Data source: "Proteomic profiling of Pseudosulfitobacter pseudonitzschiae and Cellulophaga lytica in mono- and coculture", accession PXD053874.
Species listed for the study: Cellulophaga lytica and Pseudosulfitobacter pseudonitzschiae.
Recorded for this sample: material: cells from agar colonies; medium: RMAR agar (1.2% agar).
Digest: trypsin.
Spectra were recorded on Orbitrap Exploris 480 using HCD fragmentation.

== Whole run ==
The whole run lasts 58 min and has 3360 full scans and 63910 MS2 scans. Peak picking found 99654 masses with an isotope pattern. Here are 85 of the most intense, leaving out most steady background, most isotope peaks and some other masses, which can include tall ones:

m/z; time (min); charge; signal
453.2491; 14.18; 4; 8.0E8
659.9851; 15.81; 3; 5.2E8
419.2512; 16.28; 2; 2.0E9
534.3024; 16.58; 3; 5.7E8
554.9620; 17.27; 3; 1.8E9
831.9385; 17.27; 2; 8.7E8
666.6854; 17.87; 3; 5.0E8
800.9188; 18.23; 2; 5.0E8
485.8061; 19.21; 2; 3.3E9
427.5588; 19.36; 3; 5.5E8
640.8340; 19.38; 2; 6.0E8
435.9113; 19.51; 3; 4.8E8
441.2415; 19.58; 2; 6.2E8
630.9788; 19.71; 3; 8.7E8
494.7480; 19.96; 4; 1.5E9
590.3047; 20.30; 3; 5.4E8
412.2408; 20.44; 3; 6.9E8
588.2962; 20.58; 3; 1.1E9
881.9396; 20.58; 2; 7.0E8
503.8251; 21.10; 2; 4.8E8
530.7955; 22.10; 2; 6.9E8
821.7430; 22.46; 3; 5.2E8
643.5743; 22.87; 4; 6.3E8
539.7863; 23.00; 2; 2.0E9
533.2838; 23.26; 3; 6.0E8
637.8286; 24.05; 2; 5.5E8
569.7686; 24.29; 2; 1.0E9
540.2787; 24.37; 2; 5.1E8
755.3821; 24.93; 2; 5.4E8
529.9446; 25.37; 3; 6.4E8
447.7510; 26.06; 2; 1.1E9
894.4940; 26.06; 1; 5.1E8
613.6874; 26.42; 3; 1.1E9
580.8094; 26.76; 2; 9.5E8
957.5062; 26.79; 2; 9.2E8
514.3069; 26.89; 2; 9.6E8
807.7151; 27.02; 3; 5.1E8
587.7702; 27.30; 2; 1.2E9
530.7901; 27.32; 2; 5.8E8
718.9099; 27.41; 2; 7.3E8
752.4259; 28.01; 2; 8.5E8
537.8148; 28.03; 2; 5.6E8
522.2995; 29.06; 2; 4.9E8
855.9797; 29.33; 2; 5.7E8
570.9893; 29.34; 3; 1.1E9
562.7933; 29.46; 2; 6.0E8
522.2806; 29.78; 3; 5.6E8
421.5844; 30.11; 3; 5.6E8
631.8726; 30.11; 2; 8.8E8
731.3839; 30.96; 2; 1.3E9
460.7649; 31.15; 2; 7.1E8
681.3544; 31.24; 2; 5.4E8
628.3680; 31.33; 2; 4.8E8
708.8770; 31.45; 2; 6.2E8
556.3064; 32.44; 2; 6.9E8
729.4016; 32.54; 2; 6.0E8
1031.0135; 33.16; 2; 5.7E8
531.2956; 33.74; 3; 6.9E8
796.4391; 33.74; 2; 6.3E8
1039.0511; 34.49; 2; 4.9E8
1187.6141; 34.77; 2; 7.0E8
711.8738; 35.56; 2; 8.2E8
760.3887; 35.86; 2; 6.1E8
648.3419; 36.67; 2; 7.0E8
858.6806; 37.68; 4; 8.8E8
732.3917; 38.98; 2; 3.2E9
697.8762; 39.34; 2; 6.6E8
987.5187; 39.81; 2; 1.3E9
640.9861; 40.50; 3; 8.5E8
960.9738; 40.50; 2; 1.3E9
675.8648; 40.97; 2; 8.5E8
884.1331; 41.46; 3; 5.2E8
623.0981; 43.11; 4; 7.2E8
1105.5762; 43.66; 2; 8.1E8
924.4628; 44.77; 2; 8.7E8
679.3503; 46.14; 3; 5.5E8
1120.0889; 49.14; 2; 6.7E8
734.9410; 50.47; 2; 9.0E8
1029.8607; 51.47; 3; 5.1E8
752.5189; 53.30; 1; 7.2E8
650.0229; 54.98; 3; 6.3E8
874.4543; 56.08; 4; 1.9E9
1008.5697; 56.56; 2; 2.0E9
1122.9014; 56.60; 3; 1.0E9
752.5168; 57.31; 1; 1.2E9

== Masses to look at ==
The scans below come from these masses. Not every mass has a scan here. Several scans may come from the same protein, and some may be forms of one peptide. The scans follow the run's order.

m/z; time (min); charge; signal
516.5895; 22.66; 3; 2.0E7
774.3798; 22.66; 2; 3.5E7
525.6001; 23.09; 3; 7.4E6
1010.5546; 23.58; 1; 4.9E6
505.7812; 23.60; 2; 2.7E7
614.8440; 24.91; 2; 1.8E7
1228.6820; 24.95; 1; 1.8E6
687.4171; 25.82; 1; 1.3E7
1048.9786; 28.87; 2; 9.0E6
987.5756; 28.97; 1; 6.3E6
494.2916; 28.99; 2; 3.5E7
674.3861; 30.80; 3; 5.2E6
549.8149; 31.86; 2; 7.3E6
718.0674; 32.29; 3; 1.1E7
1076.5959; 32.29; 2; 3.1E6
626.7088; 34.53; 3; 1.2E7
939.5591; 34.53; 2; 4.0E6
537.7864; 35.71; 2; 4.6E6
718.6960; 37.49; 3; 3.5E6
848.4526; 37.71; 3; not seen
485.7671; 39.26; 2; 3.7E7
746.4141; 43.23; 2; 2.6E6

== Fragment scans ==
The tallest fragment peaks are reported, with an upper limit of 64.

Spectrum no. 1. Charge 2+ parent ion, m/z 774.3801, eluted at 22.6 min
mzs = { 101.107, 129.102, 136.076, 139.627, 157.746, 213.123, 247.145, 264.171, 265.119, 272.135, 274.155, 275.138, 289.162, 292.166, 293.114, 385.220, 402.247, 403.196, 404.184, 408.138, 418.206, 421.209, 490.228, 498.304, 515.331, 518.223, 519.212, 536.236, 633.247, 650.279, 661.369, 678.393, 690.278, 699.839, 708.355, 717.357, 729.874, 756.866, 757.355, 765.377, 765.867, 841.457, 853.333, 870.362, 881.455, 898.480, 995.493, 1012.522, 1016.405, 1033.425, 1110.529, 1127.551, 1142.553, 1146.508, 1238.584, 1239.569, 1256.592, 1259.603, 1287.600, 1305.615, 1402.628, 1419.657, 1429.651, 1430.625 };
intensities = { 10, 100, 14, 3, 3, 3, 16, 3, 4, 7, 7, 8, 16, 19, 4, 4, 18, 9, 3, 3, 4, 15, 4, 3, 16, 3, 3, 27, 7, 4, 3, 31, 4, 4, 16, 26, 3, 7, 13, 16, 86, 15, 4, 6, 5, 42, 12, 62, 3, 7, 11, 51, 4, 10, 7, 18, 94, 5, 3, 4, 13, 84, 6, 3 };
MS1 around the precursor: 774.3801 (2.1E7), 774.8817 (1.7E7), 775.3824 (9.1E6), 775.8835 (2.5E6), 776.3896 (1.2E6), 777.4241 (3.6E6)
Putative peptide: KYEDNGYYIIRN - 0.99
From: Outer membrane lipoprotein carrier protein LolA (Celly_3035, F0RDB0)
Ions assigned: a1 at 101.11, immonium Y at 136.08, a2 at 264.17, int YE-CO at 265.12, y2-NH3 at 272.14, b2-H2O at 274.16, b2-NH3 at 275.14, y2 at 289.16, b2 at 292.17, int YE at 293.11, y3-NH3 at 385.22, y3 at 402.25, b3-H2O at 403.20, b3-NH3 at 404.18, int YED at 408.14, b3 at 421.21, y4-NH3 at 498.30, y4 at 515.33, b4-H2O at 518.22, b4-NH3 at 519.21, b4 at 536.24, b5-NH3 at 633.25, b5 at 650.28, y5-NH3 at 661.37, y5 at 678.39, b6-NH3 at 690.28, b11-NH3++ at 699.84, b11++ at 708.36, precursor-H2O++ at 765.38, precursor-NH3++ at 765.87, y6 at 841.46, b7-NH3 at 853.33, b7 at 870.36, y7-NH3 at 881.46, y7 at 898.48, y8-NH3 at 995.49, y8 at 1012.52, b8-NH3 at 1016.41, b8 at 1033.43, y9-NH3 at 1110.53, y9 at 1127.55, b9 at 1146.51, y10-H2O at 1238.58, y10-NH3 at 1239.57, y10 at 1256.59, b10 at 1259.60, y11-NH3 at 1402.63, y11 at 1419.66

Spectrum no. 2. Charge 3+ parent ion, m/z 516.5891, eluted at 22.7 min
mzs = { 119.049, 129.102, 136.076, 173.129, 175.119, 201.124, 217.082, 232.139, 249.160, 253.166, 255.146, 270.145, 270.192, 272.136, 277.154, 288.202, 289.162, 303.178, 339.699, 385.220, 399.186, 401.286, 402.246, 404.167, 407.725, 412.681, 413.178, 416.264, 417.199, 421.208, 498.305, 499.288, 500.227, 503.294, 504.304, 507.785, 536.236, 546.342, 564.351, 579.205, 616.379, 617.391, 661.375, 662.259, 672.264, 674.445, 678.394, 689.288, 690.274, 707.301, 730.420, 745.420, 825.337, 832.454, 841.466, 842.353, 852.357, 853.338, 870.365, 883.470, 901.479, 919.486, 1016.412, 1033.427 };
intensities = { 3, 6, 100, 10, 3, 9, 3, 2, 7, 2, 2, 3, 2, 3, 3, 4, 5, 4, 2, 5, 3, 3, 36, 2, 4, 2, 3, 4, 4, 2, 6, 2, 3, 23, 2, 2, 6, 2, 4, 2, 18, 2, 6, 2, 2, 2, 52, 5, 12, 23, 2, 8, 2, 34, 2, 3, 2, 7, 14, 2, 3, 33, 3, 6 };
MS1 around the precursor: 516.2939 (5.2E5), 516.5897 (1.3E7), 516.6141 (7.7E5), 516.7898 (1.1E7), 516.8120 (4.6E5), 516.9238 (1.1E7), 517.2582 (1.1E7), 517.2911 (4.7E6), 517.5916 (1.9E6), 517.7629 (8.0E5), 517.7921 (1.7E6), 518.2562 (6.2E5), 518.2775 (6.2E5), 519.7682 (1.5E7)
Same neutral mass as scan 1, at another charge and at about the same time. Recurring here: that scan's b3, b4, b7, b8, y2, y3, y5 and y6.
Putative peptide: KYEDNGYYIIRN - 0.99
From: Outer membrane lipoprotein carrier protein LolA (Celly_3035, F0RDB0)
Ions assigned: immonium Y at 136.08, int YI-CO at 249.16, int IR at 270.19, y2-NH3 at 272.14, int YI at 277.15, y2 at 289.16, y5++ at 339.70, y3-NH3 at 385.22, y3 at 402.25, b3 at 421.21, y4-NH3 at 498.31, b4 at 536.24, int YIIR at 546.34, y5 at 678.39, b6-H2O at 689.29, b6-NH3 at 690.27, b6 at 707.30, y6 at 841.47, b7-H2O at 852.36, b7-NH3 at 853.34, b7 at 870.37, b8 at 1033.43
Probably mixed in: ISSELSLAGR/2 at m/z 516.79, with y1 at 175.12, b2 at 201.12, y2 at 232.14, y3 at 303.18, y4 at 416.26, b4 at 417.20, y5 at 503.29, y6 at 616.38, y7 at 745.42, y8 at 832.45, y9 at 919.49

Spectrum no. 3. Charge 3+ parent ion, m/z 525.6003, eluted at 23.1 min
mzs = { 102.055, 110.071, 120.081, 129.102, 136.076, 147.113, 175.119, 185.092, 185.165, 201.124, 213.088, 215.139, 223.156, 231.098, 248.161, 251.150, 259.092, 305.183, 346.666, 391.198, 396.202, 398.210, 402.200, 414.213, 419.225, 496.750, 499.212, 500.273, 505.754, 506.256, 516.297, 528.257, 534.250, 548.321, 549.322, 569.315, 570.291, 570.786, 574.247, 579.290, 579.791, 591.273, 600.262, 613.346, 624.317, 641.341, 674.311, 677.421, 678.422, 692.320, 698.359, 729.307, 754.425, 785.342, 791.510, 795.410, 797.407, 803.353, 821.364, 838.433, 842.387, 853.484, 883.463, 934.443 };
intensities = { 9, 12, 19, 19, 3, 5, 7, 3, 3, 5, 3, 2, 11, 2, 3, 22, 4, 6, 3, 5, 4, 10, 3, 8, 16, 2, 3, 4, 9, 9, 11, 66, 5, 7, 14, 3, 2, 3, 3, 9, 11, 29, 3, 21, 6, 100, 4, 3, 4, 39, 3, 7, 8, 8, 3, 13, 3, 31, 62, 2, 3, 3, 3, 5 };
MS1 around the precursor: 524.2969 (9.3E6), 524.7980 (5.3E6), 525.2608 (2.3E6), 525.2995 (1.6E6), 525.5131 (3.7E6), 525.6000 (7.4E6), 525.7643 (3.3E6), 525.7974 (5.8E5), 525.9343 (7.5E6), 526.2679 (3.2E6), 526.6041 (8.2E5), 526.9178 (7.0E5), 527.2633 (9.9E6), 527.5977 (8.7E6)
Putative peptide: HIYNLIETGDNGTK - 0.99
From: Outer membrane lipoprotein carrier protein LolA (Celly_3035, F0RDB0)
Ions assigned: immonium E at 102.06, immonium H at 110.07, y1-H2O at 129.10, immonium Y at 136.08, y1 at 147.11, int ET-H2O at 213.09, a2 at 223.16, int ET at 231.10, y2 at 248.16, b2 at 251.15, y3 at 305.18, y7++ at 346.67, int IYN at 391.20, b3-H2O at 396.20, y4-NH3 at 402.20, b3 at 414.21, y4 at 419.23, b4 at 528.26, y5 at 534.25, y6-NH3 at 574.25, y6 at 591.27, a5 at 613.35, b5-NH3 at 624.32, b5 at 641.34, y7-H2O at 674.31, y7 at 692.32, b6 at 754.43, y8-H2O at 803.35, y8 at 821.36, b7 at 883.46, y9 at 934.44
Probably mixed in: TPQSADELVFGGTPEEKHR/4 at m/z 525.26, with y1 at 175.12, y4 at 569.32, b6 at 600.26, y5 at 698.36, b7 at 729.31, y6 at 795.41, b8 at 842.39

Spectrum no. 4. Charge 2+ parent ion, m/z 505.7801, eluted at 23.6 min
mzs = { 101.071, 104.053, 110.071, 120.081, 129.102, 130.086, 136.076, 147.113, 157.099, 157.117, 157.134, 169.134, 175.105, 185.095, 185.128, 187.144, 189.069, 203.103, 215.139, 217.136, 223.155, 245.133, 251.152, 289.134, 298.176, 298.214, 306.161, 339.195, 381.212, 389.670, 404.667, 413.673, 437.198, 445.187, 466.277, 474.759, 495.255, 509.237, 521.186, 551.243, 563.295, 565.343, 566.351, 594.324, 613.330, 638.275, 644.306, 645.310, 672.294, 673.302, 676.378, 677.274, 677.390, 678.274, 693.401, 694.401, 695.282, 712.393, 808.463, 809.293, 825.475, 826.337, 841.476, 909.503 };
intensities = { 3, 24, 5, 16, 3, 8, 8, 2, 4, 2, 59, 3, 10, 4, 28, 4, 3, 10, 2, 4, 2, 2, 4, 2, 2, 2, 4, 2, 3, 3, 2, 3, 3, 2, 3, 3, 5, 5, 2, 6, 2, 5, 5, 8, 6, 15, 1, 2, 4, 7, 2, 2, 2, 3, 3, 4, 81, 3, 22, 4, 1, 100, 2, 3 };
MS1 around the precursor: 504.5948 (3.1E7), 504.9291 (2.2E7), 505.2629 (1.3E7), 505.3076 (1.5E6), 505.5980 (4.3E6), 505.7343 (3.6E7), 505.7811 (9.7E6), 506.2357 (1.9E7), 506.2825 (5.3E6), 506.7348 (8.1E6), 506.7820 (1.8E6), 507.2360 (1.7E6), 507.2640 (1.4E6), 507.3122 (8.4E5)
Putative peptide: TTITVNSFK - 0.99
From: Outer membrane lipoprotein carrier protein LolA (Celly_3035, F0RDB0)
Ions assigned: immonium F at 120.08, y1-H2O at 129.10, y1-NH3 at 130.09, y1 at 147.11, b2-H2O at 185.10, b2 at 203.10, b3-H2O at 298.18, y3 at 381.21, y4 at 495.26, y5 at 594.32, y7 at 808.46, y8 at 909.50
Probably mixed in: ALMGSNMMR/2 at m/z 505.73, with b2 at 185.13, y2 at 306.16, y3 at 437.20, y4 at 551.24, y5 at 638.28, y7 at 826.34

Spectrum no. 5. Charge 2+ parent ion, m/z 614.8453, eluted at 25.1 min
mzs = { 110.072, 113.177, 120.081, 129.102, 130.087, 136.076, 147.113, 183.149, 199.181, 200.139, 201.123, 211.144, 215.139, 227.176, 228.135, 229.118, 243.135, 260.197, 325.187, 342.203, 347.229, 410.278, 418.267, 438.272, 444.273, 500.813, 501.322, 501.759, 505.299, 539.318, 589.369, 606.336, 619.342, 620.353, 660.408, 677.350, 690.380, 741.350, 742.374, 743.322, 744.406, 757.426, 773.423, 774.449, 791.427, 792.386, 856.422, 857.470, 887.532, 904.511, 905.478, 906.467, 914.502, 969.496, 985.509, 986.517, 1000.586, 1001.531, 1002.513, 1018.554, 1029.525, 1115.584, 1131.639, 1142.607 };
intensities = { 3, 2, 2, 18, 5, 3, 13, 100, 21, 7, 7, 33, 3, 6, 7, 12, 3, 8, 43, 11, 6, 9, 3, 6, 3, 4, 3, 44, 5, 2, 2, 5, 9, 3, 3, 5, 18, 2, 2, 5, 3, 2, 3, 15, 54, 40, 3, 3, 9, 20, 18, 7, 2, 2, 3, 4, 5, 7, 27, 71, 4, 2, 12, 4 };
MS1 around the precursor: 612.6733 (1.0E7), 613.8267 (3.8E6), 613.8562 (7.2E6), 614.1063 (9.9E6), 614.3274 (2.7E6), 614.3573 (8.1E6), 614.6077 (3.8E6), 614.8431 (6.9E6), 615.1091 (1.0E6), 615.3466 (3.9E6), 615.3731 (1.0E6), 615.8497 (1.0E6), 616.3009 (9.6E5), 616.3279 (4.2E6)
Putative peptide: LIPIDSNSEIK - 0.98
From: Outer membrane lipoprotein carrier protein LolA (Celly_3035, F0RDB0)
Ions assigned: y1-H2O at 129.10, y1-NH3 at 130.09, y1 at 147.11, a2 at 199.18, b2 at 227.18, y2 at 260.20, y9++ at 501.76, precursor-NH3++ at 606.34, y6 at 677.35, y7 at 792.39, b9 at 969.50, y9 at 1002.51, y10 at 1115.58

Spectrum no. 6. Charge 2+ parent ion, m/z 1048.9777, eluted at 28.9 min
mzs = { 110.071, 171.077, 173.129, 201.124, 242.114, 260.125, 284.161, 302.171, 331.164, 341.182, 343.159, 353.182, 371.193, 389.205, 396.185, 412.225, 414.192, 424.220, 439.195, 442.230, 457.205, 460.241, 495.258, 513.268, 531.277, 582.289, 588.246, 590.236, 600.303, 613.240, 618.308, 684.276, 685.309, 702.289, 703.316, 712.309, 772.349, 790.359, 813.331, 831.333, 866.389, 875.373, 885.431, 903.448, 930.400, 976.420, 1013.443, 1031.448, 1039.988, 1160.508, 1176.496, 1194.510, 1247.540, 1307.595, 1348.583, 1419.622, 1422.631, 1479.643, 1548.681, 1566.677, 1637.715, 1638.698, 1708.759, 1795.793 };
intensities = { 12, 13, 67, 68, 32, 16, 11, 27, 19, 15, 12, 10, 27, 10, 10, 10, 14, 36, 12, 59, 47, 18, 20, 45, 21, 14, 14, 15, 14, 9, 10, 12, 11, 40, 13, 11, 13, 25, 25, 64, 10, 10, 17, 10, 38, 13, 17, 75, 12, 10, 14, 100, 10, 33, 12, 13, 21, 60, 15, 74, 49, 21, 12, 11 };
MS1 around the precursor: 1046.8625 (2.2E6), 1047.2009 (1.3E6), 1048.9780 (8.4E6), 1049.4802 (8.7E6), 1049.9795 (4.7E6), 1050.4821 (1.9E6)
Putative peptide: TVTSAASGDIYTVENMHTAE - 0.99
From: Heavy metal transport/detoxification protein (Celly_1023, F0RE90)
Ions assigned: immonium H at 110.07, a2 at 173.13, b2 at 201.12, int TSA-H2O at 242.11, int TSA at 260.13, b3-H2O at 284.16, b3 at 302.17, int TSAA at 331.16, int VEN at 343.16, b4-H2O at 371.19, b4 at 389.21, y4-H2O at 439.20, b5-H2O at 442.23, y4 at 457.21, b5 at 460.24, b6-H2O at 513.27, b6 at 531.28, y5 at 588.25, b7-H2O at 600.30, b7 at 618.31, y6-H2O at 684.28, y6 at 702.29, b9-H2O at 772.35, b9 at 790.36, y7 at 831.33, b10-H2O at 885.43, b10 at 903.45, y8 at 930.40, y9-H2O at 1013.44, y9 at 1031.45, y10-H2O at 1176.50, y10 at 1194.51, y11 at 1307.60, y12 at 1422.63, y13 at 1479.64, y14 at 1566.68, y15 at 1637.72, y16 at 1708.76, y17 at 1795.79

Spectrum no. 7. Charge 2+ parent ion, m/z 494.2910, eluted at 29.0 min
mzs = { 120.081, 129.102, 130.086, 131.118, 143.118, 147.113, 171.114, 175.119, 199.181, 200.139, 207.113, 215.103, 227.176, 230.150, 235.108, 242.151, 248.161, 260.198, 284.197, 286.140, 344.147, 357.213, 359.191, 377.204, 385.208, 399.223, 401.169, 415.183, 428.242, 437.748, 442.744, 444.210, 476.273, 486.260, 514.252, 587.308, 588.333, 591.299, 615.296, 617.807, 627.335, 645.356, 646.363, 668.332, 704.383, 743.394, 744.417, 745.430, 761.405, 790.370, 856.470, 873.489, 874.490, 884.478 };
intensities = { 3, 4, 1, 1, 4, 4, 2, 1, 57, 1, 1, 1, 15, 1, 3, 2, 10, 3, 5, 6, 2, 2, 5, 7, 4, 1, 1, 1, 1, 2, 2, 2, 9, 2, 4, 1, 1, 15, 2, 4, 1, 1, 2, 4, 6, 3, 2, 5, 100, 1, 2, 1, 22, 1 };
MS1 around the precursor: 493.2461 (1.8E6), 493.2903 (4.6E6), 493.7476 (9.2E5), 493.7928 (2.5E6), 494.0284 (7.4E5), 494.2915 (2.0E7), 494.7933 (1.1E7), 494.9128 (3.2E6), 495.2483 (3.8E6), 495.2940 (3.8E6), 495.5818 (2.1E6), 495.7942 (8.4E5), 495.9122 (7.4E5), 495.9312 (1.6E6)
Putative peptide: LLGIDVETK - 0.99
From: Outer membrane lipoprotein carrier protein LolA (Celly_3035, F0RDB0)
Ions assigned: y1-H2O at 129.10, y1-NH3 at 130.09, int LG-CO at 143.12, y1 at 147.11, int LG at 171.11, a2 at 199.18, int DV at 215.10, b2 at 227.18, y2-H2O at 230.15, y2 at 248.16, b3 at 284.20, int GID at 286.14, int DVE at 344.15, y3-H2O at 359.19, y3 at 377.20, int GIDV at 385.21, int LGID at 399.22, y8++ at 437.75, y4 at 476.27, y5 at 591.30, y6 at 704.38, y7-H2O at 743.39, y7 at 761.41, y8 at 874.49

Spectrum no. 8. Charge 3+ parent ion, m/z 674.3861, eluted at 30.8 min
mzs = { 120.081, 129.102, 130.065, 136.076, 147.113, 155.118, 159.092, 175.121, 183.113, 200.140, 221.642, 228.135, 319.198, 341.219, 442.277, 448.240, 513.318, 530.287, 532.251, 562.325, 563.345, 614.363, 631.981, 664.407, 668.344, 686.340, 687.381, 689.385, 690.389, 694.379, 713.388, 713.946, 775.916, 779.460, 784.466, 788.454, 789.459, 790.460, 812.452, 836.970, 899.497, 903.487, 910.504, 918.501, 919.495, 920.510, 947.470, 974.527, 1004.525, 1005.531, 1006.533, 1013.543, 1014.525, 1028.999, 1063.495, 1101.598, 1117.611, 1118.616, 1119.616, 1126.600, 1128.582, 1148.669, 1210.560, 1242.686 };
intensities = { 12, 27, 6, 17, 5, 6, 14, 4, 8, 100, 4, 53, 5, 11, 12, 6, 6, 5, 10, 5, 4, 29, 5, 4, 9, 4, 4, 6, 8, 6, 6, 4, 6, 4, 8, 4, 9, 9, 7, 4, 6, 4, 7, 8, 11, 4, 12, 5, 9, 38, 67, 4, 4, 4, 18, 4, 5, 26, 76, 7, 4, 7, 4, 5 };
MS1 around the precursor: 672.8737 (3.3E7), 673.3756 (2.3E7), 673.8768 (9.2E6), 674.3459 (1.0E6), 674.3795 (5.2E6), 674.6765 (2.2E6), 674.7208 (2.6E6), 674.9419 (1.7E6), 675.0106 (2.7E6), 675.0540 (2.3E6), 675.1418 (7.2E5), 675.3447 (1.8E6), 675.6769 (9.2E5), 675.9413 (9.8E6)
Putative peptide: QKPLILVTNDDGITAPGLR - 0.90
From: 5'-nucleotidase SurE (surE, F0RCD9)
Ions assigned: b2-H2O++ at 120.08, y1 at 175.12, y4++ at 221.64, y4 at 442.28, y5 at 513.32, b5-NH3 at 563.35, y6 at 614.36, y8 at 784.47, y9 at 899.50, y10 at 1014.53, y11 at 1128.58
Probably mixed in: NIISEVQLETAK/2 at m/z 672.87, with y1 at 147.11, b2 at 228.14, y3 at 319.20, b3 at 341.22, y4 at 448.24, y6 at 689.39, y7 at 788.45, y9 at 1004.53, y10 at 1117.61

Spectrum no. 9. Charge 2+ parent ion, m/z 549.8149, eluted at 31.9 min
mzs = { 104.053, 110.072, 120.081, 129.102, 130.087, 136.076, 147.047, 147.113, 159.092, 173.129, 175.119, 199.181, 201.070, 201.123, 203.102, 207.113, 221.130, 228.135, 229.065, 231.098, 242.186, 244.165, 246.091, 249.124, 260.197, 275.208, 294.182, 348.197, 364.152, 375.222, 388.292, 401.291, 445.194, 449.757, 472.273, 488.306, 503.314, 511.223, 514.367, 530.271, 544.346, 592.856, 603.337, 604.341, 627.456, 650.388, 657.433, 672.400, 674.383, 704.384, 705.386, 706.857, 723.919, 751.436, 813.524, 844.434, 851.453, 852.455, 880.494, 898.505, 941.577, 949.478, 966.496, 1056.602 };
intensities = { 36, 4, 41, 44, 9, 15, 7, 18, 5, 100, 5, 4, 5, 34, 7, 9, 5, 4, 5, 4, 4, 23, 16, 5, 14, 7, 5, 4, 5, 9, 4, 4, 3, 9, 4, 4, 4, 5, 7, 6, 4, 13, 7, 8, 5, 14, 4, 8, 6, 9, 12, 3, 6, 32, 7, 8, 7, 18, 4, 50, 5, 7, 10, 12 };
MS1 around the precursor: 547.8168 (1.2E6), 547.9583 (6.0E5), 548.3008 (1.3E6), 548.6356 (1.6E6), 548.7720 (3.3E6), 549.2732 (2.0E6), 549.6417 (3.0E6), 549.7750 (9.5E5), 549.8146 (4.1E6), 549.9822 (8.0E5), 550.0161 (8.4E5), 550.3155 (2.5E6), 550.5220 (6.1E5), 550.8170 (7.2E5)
Putative peptide: SLFTFDLKK - 0.99
From: Outer membrane lipoprotein carrier protein LolA (Celly_3035, F0RDB0)
Ions assigned: immonium F at 120.08, y1-H2O at 129.10, y1-NH3 at 130.09, y1 at 147.11, a2 at 173.13, b2 at 201.12, int FT-CO at 221.13, int LK at 242.19, int FT at 249.12, y2 at 275.21, int TFD at 364.15, y3 at 388.29, y7++ at 449.76, y4 at 503.31, int FTFD at 511.22, y5 at 650.39, y6 at 751.44, y7-H2O at 880.49, y7 at 898.51
Probably mixed in: MNFTDIDLK/2 at m/z 548.77, with b2 at 246.09, y2 at 260.20, y3 at 375.22, y4 at 488.31, y5 at 603.34, y6 at 704.38, y7 at 851.45

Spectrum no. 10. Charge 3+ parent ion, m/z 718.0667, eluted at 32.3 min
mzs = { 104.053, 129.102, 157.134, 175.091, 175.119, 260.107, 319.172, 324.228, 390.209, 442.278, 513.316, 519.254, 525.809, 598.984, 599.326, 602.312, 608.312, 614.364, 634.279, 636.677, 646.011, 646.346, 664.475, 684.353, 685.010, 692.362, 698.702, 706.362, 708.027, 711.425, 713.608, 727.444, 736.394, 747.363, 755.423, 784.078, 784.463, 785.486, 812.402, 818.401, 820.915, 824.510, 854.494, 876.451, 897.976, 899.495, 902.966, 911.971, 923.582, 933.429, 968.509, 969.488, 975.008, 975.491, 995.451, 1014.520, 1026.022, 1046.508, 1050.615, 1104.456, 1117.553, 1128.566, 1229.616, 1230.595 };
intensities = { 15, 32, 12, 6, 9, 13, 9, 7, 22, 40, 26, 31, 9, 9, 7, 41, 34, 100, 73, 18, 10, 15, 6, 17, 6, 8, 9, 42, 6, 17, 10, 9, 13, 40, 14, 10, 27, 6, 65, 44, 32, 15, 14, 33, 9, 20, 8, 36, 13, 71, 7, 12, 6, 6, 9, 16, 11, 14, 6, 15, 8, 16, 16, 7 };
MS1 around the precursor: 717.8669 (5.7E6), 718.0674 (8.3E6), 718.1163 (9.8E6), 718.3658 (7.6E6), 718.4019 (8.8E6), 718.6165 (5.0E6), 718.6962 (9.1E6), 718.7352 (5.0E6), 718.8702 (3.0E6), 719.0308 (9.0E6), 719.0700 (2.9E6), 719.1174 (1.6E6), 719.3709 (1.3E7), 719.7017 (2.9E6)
Relative to scan 8, this peptide measures about 131.04 Da heavier. The peaks in common include scan 8's y1, y4, y5, y6, y8, y9, y10 and y11.
Putative peptide: MQKPLILVTNDDGITAPGLR - 0.99
From: 5'-nucleotidase SurE (surE, F0RCD9)
Ions assigned: immonium M at 104.05, y1 at 175.12, b2 at 260.11, int PLI at 324.23, y4 at 442.28, y5 at 513.32, y6 at 614.36, b6 at 711.43, y7 at 727.44, y8 at 784.46, b7 at 824.51, y9 at 899.50, b8 at 923.58, y10 at 1014.52, y11 at 1128.57, y12 at 1229.62

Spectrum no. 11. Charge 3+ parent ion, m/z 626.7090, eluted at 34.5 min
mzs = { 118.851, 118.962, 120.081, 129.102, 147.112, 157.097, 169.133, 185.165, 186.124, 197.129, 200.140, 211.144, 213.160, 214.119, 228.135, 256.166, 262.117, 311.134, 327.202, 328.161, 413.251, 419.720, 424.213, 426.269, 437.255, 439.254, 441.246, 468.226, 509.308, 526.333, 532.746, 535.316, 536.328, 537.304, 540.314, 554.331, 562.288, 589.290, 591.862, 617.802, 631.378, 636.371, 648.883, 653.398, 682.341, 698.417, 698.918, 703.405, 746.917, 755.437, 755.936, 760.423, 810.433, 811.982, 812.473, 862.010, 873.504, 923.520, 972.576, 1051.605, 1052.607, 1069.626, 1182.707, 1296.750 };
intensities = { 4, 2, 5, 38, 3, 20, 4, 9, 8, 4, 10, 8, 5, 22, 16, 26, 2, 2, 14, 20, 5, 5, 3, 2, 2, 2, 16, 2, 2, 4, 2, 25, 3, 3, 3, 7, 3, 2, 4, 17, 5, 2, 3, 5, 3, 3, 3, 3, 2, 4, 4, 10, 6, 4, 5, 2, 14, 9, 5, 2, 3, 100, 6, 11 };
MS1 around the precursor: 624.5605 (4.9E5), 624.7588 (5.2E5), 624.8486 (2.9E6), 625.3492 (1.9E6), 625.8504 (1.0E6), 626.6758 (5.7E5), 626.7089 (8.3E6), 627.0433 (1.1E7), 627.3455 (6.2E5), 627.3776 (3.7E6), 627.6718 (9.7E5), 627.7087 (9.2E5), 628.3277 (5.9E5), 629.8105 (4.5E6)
Putative peptide: GVVLNVNIPVIENEKIK - 0.99
From: 5'-nucleotidase SurE (surE, F0RCD9)
Ions assigned: a2 at 129.10, y1 at 147.11, b2 at 157.10, int PV-CO at 169.13, int VL-CO at 185.17, int NV-CO at 186.12, int PV at 197.13, int LN-CO at 200.14, int IP at 211.14, int VL at 213.16, int NV at 214.12, int LN at 228.14, b3 at 256.17, int VLN at 327.20, int NVN at 328.16, int VVLN at 426.27, y7++ at 437.26, int PVIE at 439.25, int LNVN at 441.25, y9++ at 535.32, y10++ at 591.86, y5 at 631.38, y11++ at 648.88, int PVIENE at 682.34, y12++ at 698.42, y12++ isotope at 698.92, y13-NH3++ at 746.92, y13++ at 755.44, y13++ isotope at 755.94, y6 at 760.42, y14++ at 811.98, y7 at 873.50, y8 at 972.58, y9-H2O at 1051.61, y9-NH3 at 1052.61, y9 at 1069.63, y10 at 1182.71, y11 at 1296.75

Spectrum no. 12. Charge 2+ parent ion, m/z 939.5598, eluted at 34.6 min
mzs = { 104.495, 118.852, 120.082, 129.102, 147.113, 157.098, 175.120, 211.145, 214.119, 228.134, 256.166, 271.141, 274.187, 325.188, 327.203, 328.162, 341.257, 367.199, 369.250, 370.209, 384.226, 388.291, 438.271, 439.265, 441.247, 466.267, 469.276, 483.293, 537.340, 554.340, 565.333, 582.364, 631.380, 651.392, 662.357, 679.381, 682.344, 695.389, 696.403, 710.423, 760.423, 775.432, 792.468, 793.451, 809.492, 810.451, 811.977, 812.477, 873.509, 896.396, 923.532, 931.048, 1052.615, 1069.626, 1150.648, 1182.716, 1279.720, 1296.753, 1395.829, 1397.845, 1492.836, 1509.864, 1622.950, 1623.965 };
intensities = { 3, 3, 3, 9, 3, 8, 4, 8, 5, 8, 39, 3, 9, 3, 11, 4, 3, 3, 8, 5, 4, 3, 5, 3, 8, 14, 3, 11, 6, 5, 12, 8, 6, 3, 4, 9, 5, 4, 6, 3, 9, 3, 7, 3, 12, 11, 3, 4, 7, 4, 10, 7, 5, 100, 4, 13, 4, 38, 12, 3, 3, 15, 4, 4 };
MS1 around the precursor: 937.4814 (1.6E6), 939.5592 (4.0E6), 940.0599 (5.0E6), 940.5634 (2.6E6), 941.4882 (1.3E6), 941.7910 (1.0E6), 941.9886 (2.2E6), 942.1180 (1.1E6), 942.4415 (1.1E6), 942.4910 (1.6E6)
The same neutral mass as scan 11, at another charge and at about the same time. Recurring here: scan 11's y1, y5, y6, y7, y9, y10, y11 and y14++.
Putative peptide: GVVLNVNIPVIENEKIK - 0.99
From: 5'-nucleotidase SurE (surE, F0RCD9)
Ions assigned: a2 at 129.10, y1 at 147.11, b2 at 157.10, int IP at 211.15, int NV at 214.12, int LN at 228.13, b3 at 256.17, int NIP at 325.19, int VLN at 327.20, int NVN at 328.16, a4 at 341.26, b4 at 369.25, y3 at 388.29, int LNVN at 441.25, b5-NH3 at 466.27, b5 at 483.29, b6-NH3 at 565.33, b6 at 582.36, y5 at 631.38, b7-NH3 at 679.38, int PVIENE at 682.34, b7 at 696.40, y6 at 760.42, b8-NH3 at 792.47, b8 at 809.49, y14++ at 811.98, y14++ isotope at 812.48, y7 at 873.51, precursor-NH3++ at 931.05, y9-NH3 at 1052.62, y9 at 1069.63, y10 at 1182.72, y11-NH3 at 1279.72, y11 at 1296.75, y12 at 1395.83, y13-NH3 at 1492.84, y13 at 1509.86, y14 at 1622.95, y14 isotope at 1623.97

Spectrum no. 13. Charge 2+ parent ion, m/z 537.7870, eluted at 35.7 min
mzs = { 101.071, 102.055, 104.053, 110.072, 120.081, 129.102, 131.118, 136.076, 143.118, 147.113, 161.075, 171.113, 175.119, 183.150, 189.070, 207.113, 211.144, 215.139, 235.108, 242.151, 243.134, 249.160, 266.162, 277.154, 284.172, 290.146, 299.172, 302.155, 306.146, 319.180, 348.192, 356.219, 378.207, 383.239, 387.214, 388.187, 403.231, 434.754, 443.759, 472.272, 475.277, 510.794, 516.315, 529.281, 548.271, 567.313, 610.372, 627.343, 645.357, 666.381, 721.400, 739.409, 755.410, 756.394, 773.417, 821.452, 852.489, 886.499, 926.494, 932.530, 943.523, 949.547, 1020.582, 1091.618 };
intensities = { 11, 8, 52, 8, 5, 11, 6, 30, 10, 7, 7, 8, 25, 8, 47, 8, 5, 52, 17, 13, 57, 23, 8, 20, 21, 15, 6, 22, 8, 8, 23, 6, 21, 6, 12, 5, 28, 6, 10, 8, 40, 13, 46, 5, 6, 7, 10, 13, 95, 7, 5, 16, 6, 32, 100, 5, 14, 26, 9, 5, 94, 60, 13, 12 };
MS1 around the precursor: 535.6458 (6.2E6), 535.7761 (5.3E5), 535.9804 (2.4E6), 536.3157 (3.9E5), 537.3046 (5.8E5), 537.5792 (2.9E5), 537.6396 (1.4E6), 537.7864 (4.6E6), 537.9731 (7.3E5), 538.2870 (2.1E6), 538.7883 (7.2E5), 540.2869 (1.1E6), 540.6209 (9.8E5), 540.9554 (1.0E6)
Putative peptide: MGLQELLDR - 0.99
From: 5'-nucleotidase SurE (surE, F0RCD9)
Ions assigned: immonium Q at 101.07, immonium E at 102.06, immonium M at 104.05, int GL-CO at 143.12, a2 at 161.08, int GL at 171.11, y1 at 175.12, b2 at 189.07, int EL-CO at 215.14, int LQ at 242.15, int EL at 243.13, y2 at 290.15, int GLQ at 299.17, b3 at 302.16, int ELL at 356.22, y6-H2O++ at 378.21, y6++ at 387.21, y3 at 403.23, y7-H2O++ at 434.75, y7++ at 443.76, y4 at 516.32, y5-H2O at 627.34, y5 at 645.36, y6-H2O at 755.41, y6-NH3 at 756.39, y6 at 773.42, y7 at 886.50, y8-NH3 at 926.49, y8 at 943.52

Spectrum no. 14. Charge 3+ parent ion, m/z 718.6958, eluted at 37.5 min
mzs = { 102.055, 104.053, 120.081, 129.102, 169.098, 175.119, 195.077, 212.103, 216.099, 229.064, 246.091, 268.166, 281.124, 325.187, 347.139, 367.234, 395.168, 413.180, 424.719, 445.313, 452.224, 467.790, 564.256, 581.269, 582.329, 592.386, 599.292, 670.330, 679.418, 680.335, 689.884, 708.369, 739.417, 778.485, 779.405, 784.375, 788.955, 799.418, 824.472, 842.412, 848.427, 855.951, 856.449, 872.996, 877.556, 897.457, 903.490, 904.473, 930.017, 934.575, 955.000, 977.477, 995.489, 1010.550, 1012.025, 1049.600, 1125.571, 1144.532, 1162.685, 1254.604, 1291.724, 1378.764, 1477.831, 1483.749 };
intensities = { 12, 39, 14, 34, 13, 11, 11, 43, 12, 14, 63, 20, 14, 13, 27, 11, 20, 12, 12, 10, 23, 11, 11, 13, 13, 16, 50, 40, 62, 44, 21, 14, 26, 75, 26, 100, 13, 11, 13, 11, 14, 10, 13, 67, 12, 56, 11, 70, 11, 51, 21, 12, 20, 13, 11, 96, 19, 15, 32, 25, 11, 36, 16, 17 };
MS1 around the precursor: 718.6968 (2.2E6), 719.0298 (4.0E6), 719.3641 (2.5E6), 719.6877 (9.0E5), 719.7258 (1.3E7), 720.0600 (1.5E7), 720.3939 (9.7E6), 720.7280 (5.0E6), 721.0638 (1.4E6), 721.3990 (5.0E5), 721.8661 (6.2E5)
Putative peptide: not identified

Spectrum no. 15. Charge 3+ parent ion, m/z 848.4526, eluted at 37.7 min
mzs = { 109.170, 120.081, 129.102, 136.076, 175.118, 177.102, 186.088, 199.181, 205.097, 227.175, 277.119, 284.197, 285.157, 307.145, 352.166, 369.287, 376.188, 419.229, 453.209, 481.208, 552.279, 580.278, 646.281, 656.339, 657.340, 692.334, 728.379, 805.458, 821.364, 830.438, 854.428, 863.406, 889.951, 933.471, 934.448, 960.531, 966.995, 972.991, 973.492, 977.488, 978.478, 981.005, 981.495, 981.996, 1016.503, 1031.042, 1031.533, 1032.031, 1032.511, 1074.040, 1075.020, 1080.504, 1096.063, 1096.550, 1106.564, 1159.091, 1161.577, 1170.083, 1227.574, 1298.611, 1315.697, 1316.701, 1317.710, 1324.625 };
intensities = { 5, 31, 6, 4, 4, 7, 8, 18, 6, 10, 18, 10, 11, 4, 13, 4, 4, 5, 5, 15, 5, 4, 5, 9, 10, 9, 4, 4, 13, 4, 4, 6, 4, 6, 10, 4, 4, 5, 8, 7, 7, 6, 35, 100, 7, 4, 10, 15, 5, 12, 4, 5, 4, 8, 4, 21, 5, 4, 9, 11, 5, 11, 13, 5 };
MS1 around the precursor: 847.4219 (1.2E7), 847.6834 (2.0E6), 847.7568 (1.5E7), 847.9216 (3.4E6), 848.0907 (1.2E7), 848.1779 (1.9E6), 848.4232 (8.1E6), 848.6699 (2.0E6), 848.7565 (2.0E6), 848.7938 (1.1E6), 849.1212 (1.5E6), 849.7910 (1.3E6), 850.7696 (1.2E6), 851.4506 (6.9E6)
Against scan 3, the neutral mass is about 968.56 Da heavier. The peaks in common include that scan's y4, y7, y8 and y9.
Putative peptide: LLGIDVETKHIYNLIETGDNGTK - 0.99
From: Outer membrane lipoprotein carrier protein LolA (Celly_3035, F0RDB0)
Ions assigned: y1-H2O at 129.10, immonium Y at 136.08, a2 at 199.18, b2 at 227.18, b3 at 284.20, y4 at 419.23, y7 at 692.33, b14++ at 805.46, y8 at 821.36, y9 at 934.45, y17++ at 967.00, y19++ at 1074.04, y21++ at 1159.09, y11 at 1161.58, y12 at 1324.63

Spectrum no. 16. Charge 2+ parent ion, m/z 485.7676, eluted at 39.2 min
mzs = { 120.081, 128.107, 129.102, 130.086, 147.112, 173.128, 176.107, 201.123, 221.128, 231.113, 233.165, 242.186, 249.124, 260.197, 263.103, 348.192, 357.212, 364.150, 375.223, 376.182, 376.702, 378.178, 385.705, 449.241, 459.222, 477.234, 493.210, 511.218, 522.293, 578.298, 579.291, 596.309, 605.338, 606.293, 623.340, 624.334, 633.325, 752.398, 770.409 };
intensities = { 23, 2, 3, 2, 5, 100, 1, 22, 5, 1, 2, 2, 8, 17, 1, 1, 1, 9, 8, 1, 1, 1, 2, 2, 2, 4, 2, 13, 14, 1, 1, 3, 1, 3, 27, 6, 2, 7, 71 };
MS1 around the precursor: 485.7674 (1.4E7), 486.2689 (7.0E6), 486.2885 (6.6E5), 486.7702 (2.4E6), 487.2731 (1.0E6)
Relative to scan 9, this peptide measures about 128.09 Da lighter. Shared peaks include scan 9's b2 and y1. Moved by the same mass: that scan's y3 to 260.20 (y2 here), y4 to 375.22 (y3 here), y5 to 522.29 (y4 here), y6 to 623.34 (y5 here), y7 to 770.41 (y6 here).
Putative peptide: SLFTFDLK - 0.99
From: Outer membrane lipoprotein carrier protein LolA (Celly_3035, F0RDB0)
Ions assigned: immonium F at 120.08, y1-H2O at 129.10, y1-NH3 at 130.09, y1 at 147.11, a2 at 173.13, b2 at 201.12, int FT-CO at 221.13, int FT-H2O at 231.11, y2-H2O at 242.19, int FT at 249.12, y2 at 260.20, int FD at 263.10, b3 at 348.19, y3-H2O at 357.21, int TFD at 364.15, y3 at 375.22, y6-H2O++ at 376.70, y6++ at 385.71, b4 at 449.24, int TFDL at 477.23, int FTFD at 511.22, y4 at 522.29, b5-H2O at 578.30, b5 at 596.31, y5 at 623.34, y6-H2O at 752.40, y6 at 770.41

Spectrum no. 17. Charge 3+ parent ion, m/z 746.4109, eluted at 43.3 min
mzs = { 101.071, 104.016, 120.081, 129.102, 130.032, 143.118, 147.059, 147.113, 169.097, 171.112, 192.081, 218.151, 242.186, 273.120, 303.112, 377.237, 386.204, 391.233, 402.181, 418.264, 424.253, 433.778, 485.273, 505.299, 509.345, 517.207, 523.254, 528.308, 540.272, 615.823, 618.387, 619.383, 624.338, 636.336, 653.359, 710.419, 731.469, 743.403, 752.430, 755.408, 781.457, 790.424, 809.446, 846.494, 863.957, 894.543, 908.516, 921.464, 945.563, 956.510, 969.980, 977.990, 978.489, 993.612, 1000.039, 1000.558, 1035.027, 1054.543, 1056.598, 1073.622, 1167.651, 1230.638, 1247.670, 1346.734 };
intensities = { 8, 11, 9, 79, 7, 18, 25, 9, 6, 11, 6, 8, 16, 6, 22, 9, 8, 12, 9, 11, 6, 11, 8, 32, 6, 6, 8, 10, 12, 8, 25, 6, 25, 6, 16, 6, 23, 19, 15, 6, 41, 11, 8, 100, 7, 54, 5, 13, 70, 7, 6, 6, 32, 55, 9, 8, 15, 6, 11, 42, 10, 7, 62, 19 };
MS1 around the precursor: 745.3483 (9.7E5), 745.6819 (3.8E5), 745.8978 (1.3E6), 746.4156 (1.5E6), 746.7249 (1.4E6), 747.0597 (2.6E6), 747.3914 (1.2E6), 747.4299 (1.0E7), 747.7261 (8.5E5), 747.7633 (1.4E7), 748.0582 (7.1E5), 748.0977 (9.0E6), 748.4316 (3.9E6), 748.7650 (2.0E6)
Putative peptide: no peptide assigned

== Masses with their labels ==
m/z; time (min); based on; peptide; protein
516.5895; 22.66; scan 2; KYEDNGYYIIRN; Outer membrane lipoprotein carrier protein LolA (F0RDB0)
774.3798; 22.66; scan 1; KYEDNGYYIIRN; Outer membrane lipoprotein carrier protein LolA (F0RDB0)
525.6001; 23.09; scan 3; HIYNLIETGDNGTK; Outer membrane lipoprotein carrier protein LolA (F0RDB0)
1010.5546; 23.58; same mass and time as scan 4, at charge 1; TTITVNSFK; Outer membrane lipoprotein carrier protein LolA (F0RDB0)
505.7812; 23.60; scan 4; TTITVNSFK; Outer membrane lipoprotein carrier protein LolA (F0RDB0)
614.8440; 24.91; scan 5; LIPIDSNSEIK; Outer membrane lipoprotein carrier protein LolA (F0RDB0)
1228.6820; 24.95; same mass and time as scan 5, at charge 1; LIPIDSNSEIK; Outer membrane lipoprotein carrier protein LolA (F0RDB0)
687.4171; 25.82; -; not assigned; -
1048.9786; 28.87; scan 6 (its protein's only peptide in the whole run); TVTSAASGDIYTVENMHTAE; Heavy metal transport/detoxification protein (F0RE90) (rests on one peptide)
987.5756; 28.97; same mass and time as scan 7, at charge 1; LLGIDVETK; Outer membrane lipoprotein carrier protein LolA (F0RDB0)
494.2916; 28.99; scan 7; LLGIDVETK; Outer membrane lipoprotein carrier protein LolA (F0RDB0)
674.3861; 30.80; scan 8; QKPLILVTNDDGITAPGLR; surE
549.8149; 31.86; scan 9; SLFTFDLKK; Outer membrane lipoprotein carrier protein LolA (F0RDB0)
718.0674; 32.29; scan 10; MQKPLILVTNDDGITAPGLR; surE
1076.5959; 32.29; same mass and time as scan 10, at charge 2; MQKPLILVTNDDGITAPGLR; surE
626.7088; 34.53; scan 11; GVVLNVNIPVIENEKIK; surE
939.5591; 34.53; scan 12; GVVLNVNIPVIENEKIK; surE
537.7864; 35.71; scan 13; MGLQELLDR; surE
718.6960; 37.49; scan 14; not assigned; -
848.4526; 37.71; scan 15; LLGIDVETKHIYNLIETGDNGTK; Outer membrane lipoprotein carrier protein LolA (F0RDB0)
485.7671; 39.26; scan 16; SLFTFDLK; Outer membrane lipoprotein carrier protein LolA (F0RDB0)
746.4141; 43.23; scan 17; not assigned; -

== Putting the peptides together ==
- Scans 1, 2, 3, 4, 5, 7, 9, 15 and 16: 8 peptides of Outer membrane lipoprotein carrier protein LolA (Celly_3035, F0RDB0). These scans cover residues 142-152, 155-186 and 194-213 of its 213 residues.
- Scans 8, 10, 11, 12 and 13: 4 peptides of 5'-nucleotidase SurE (surE, F0RCD9). These scans cover residues 1-20, 83-91 and 165-181 of its 260 residues.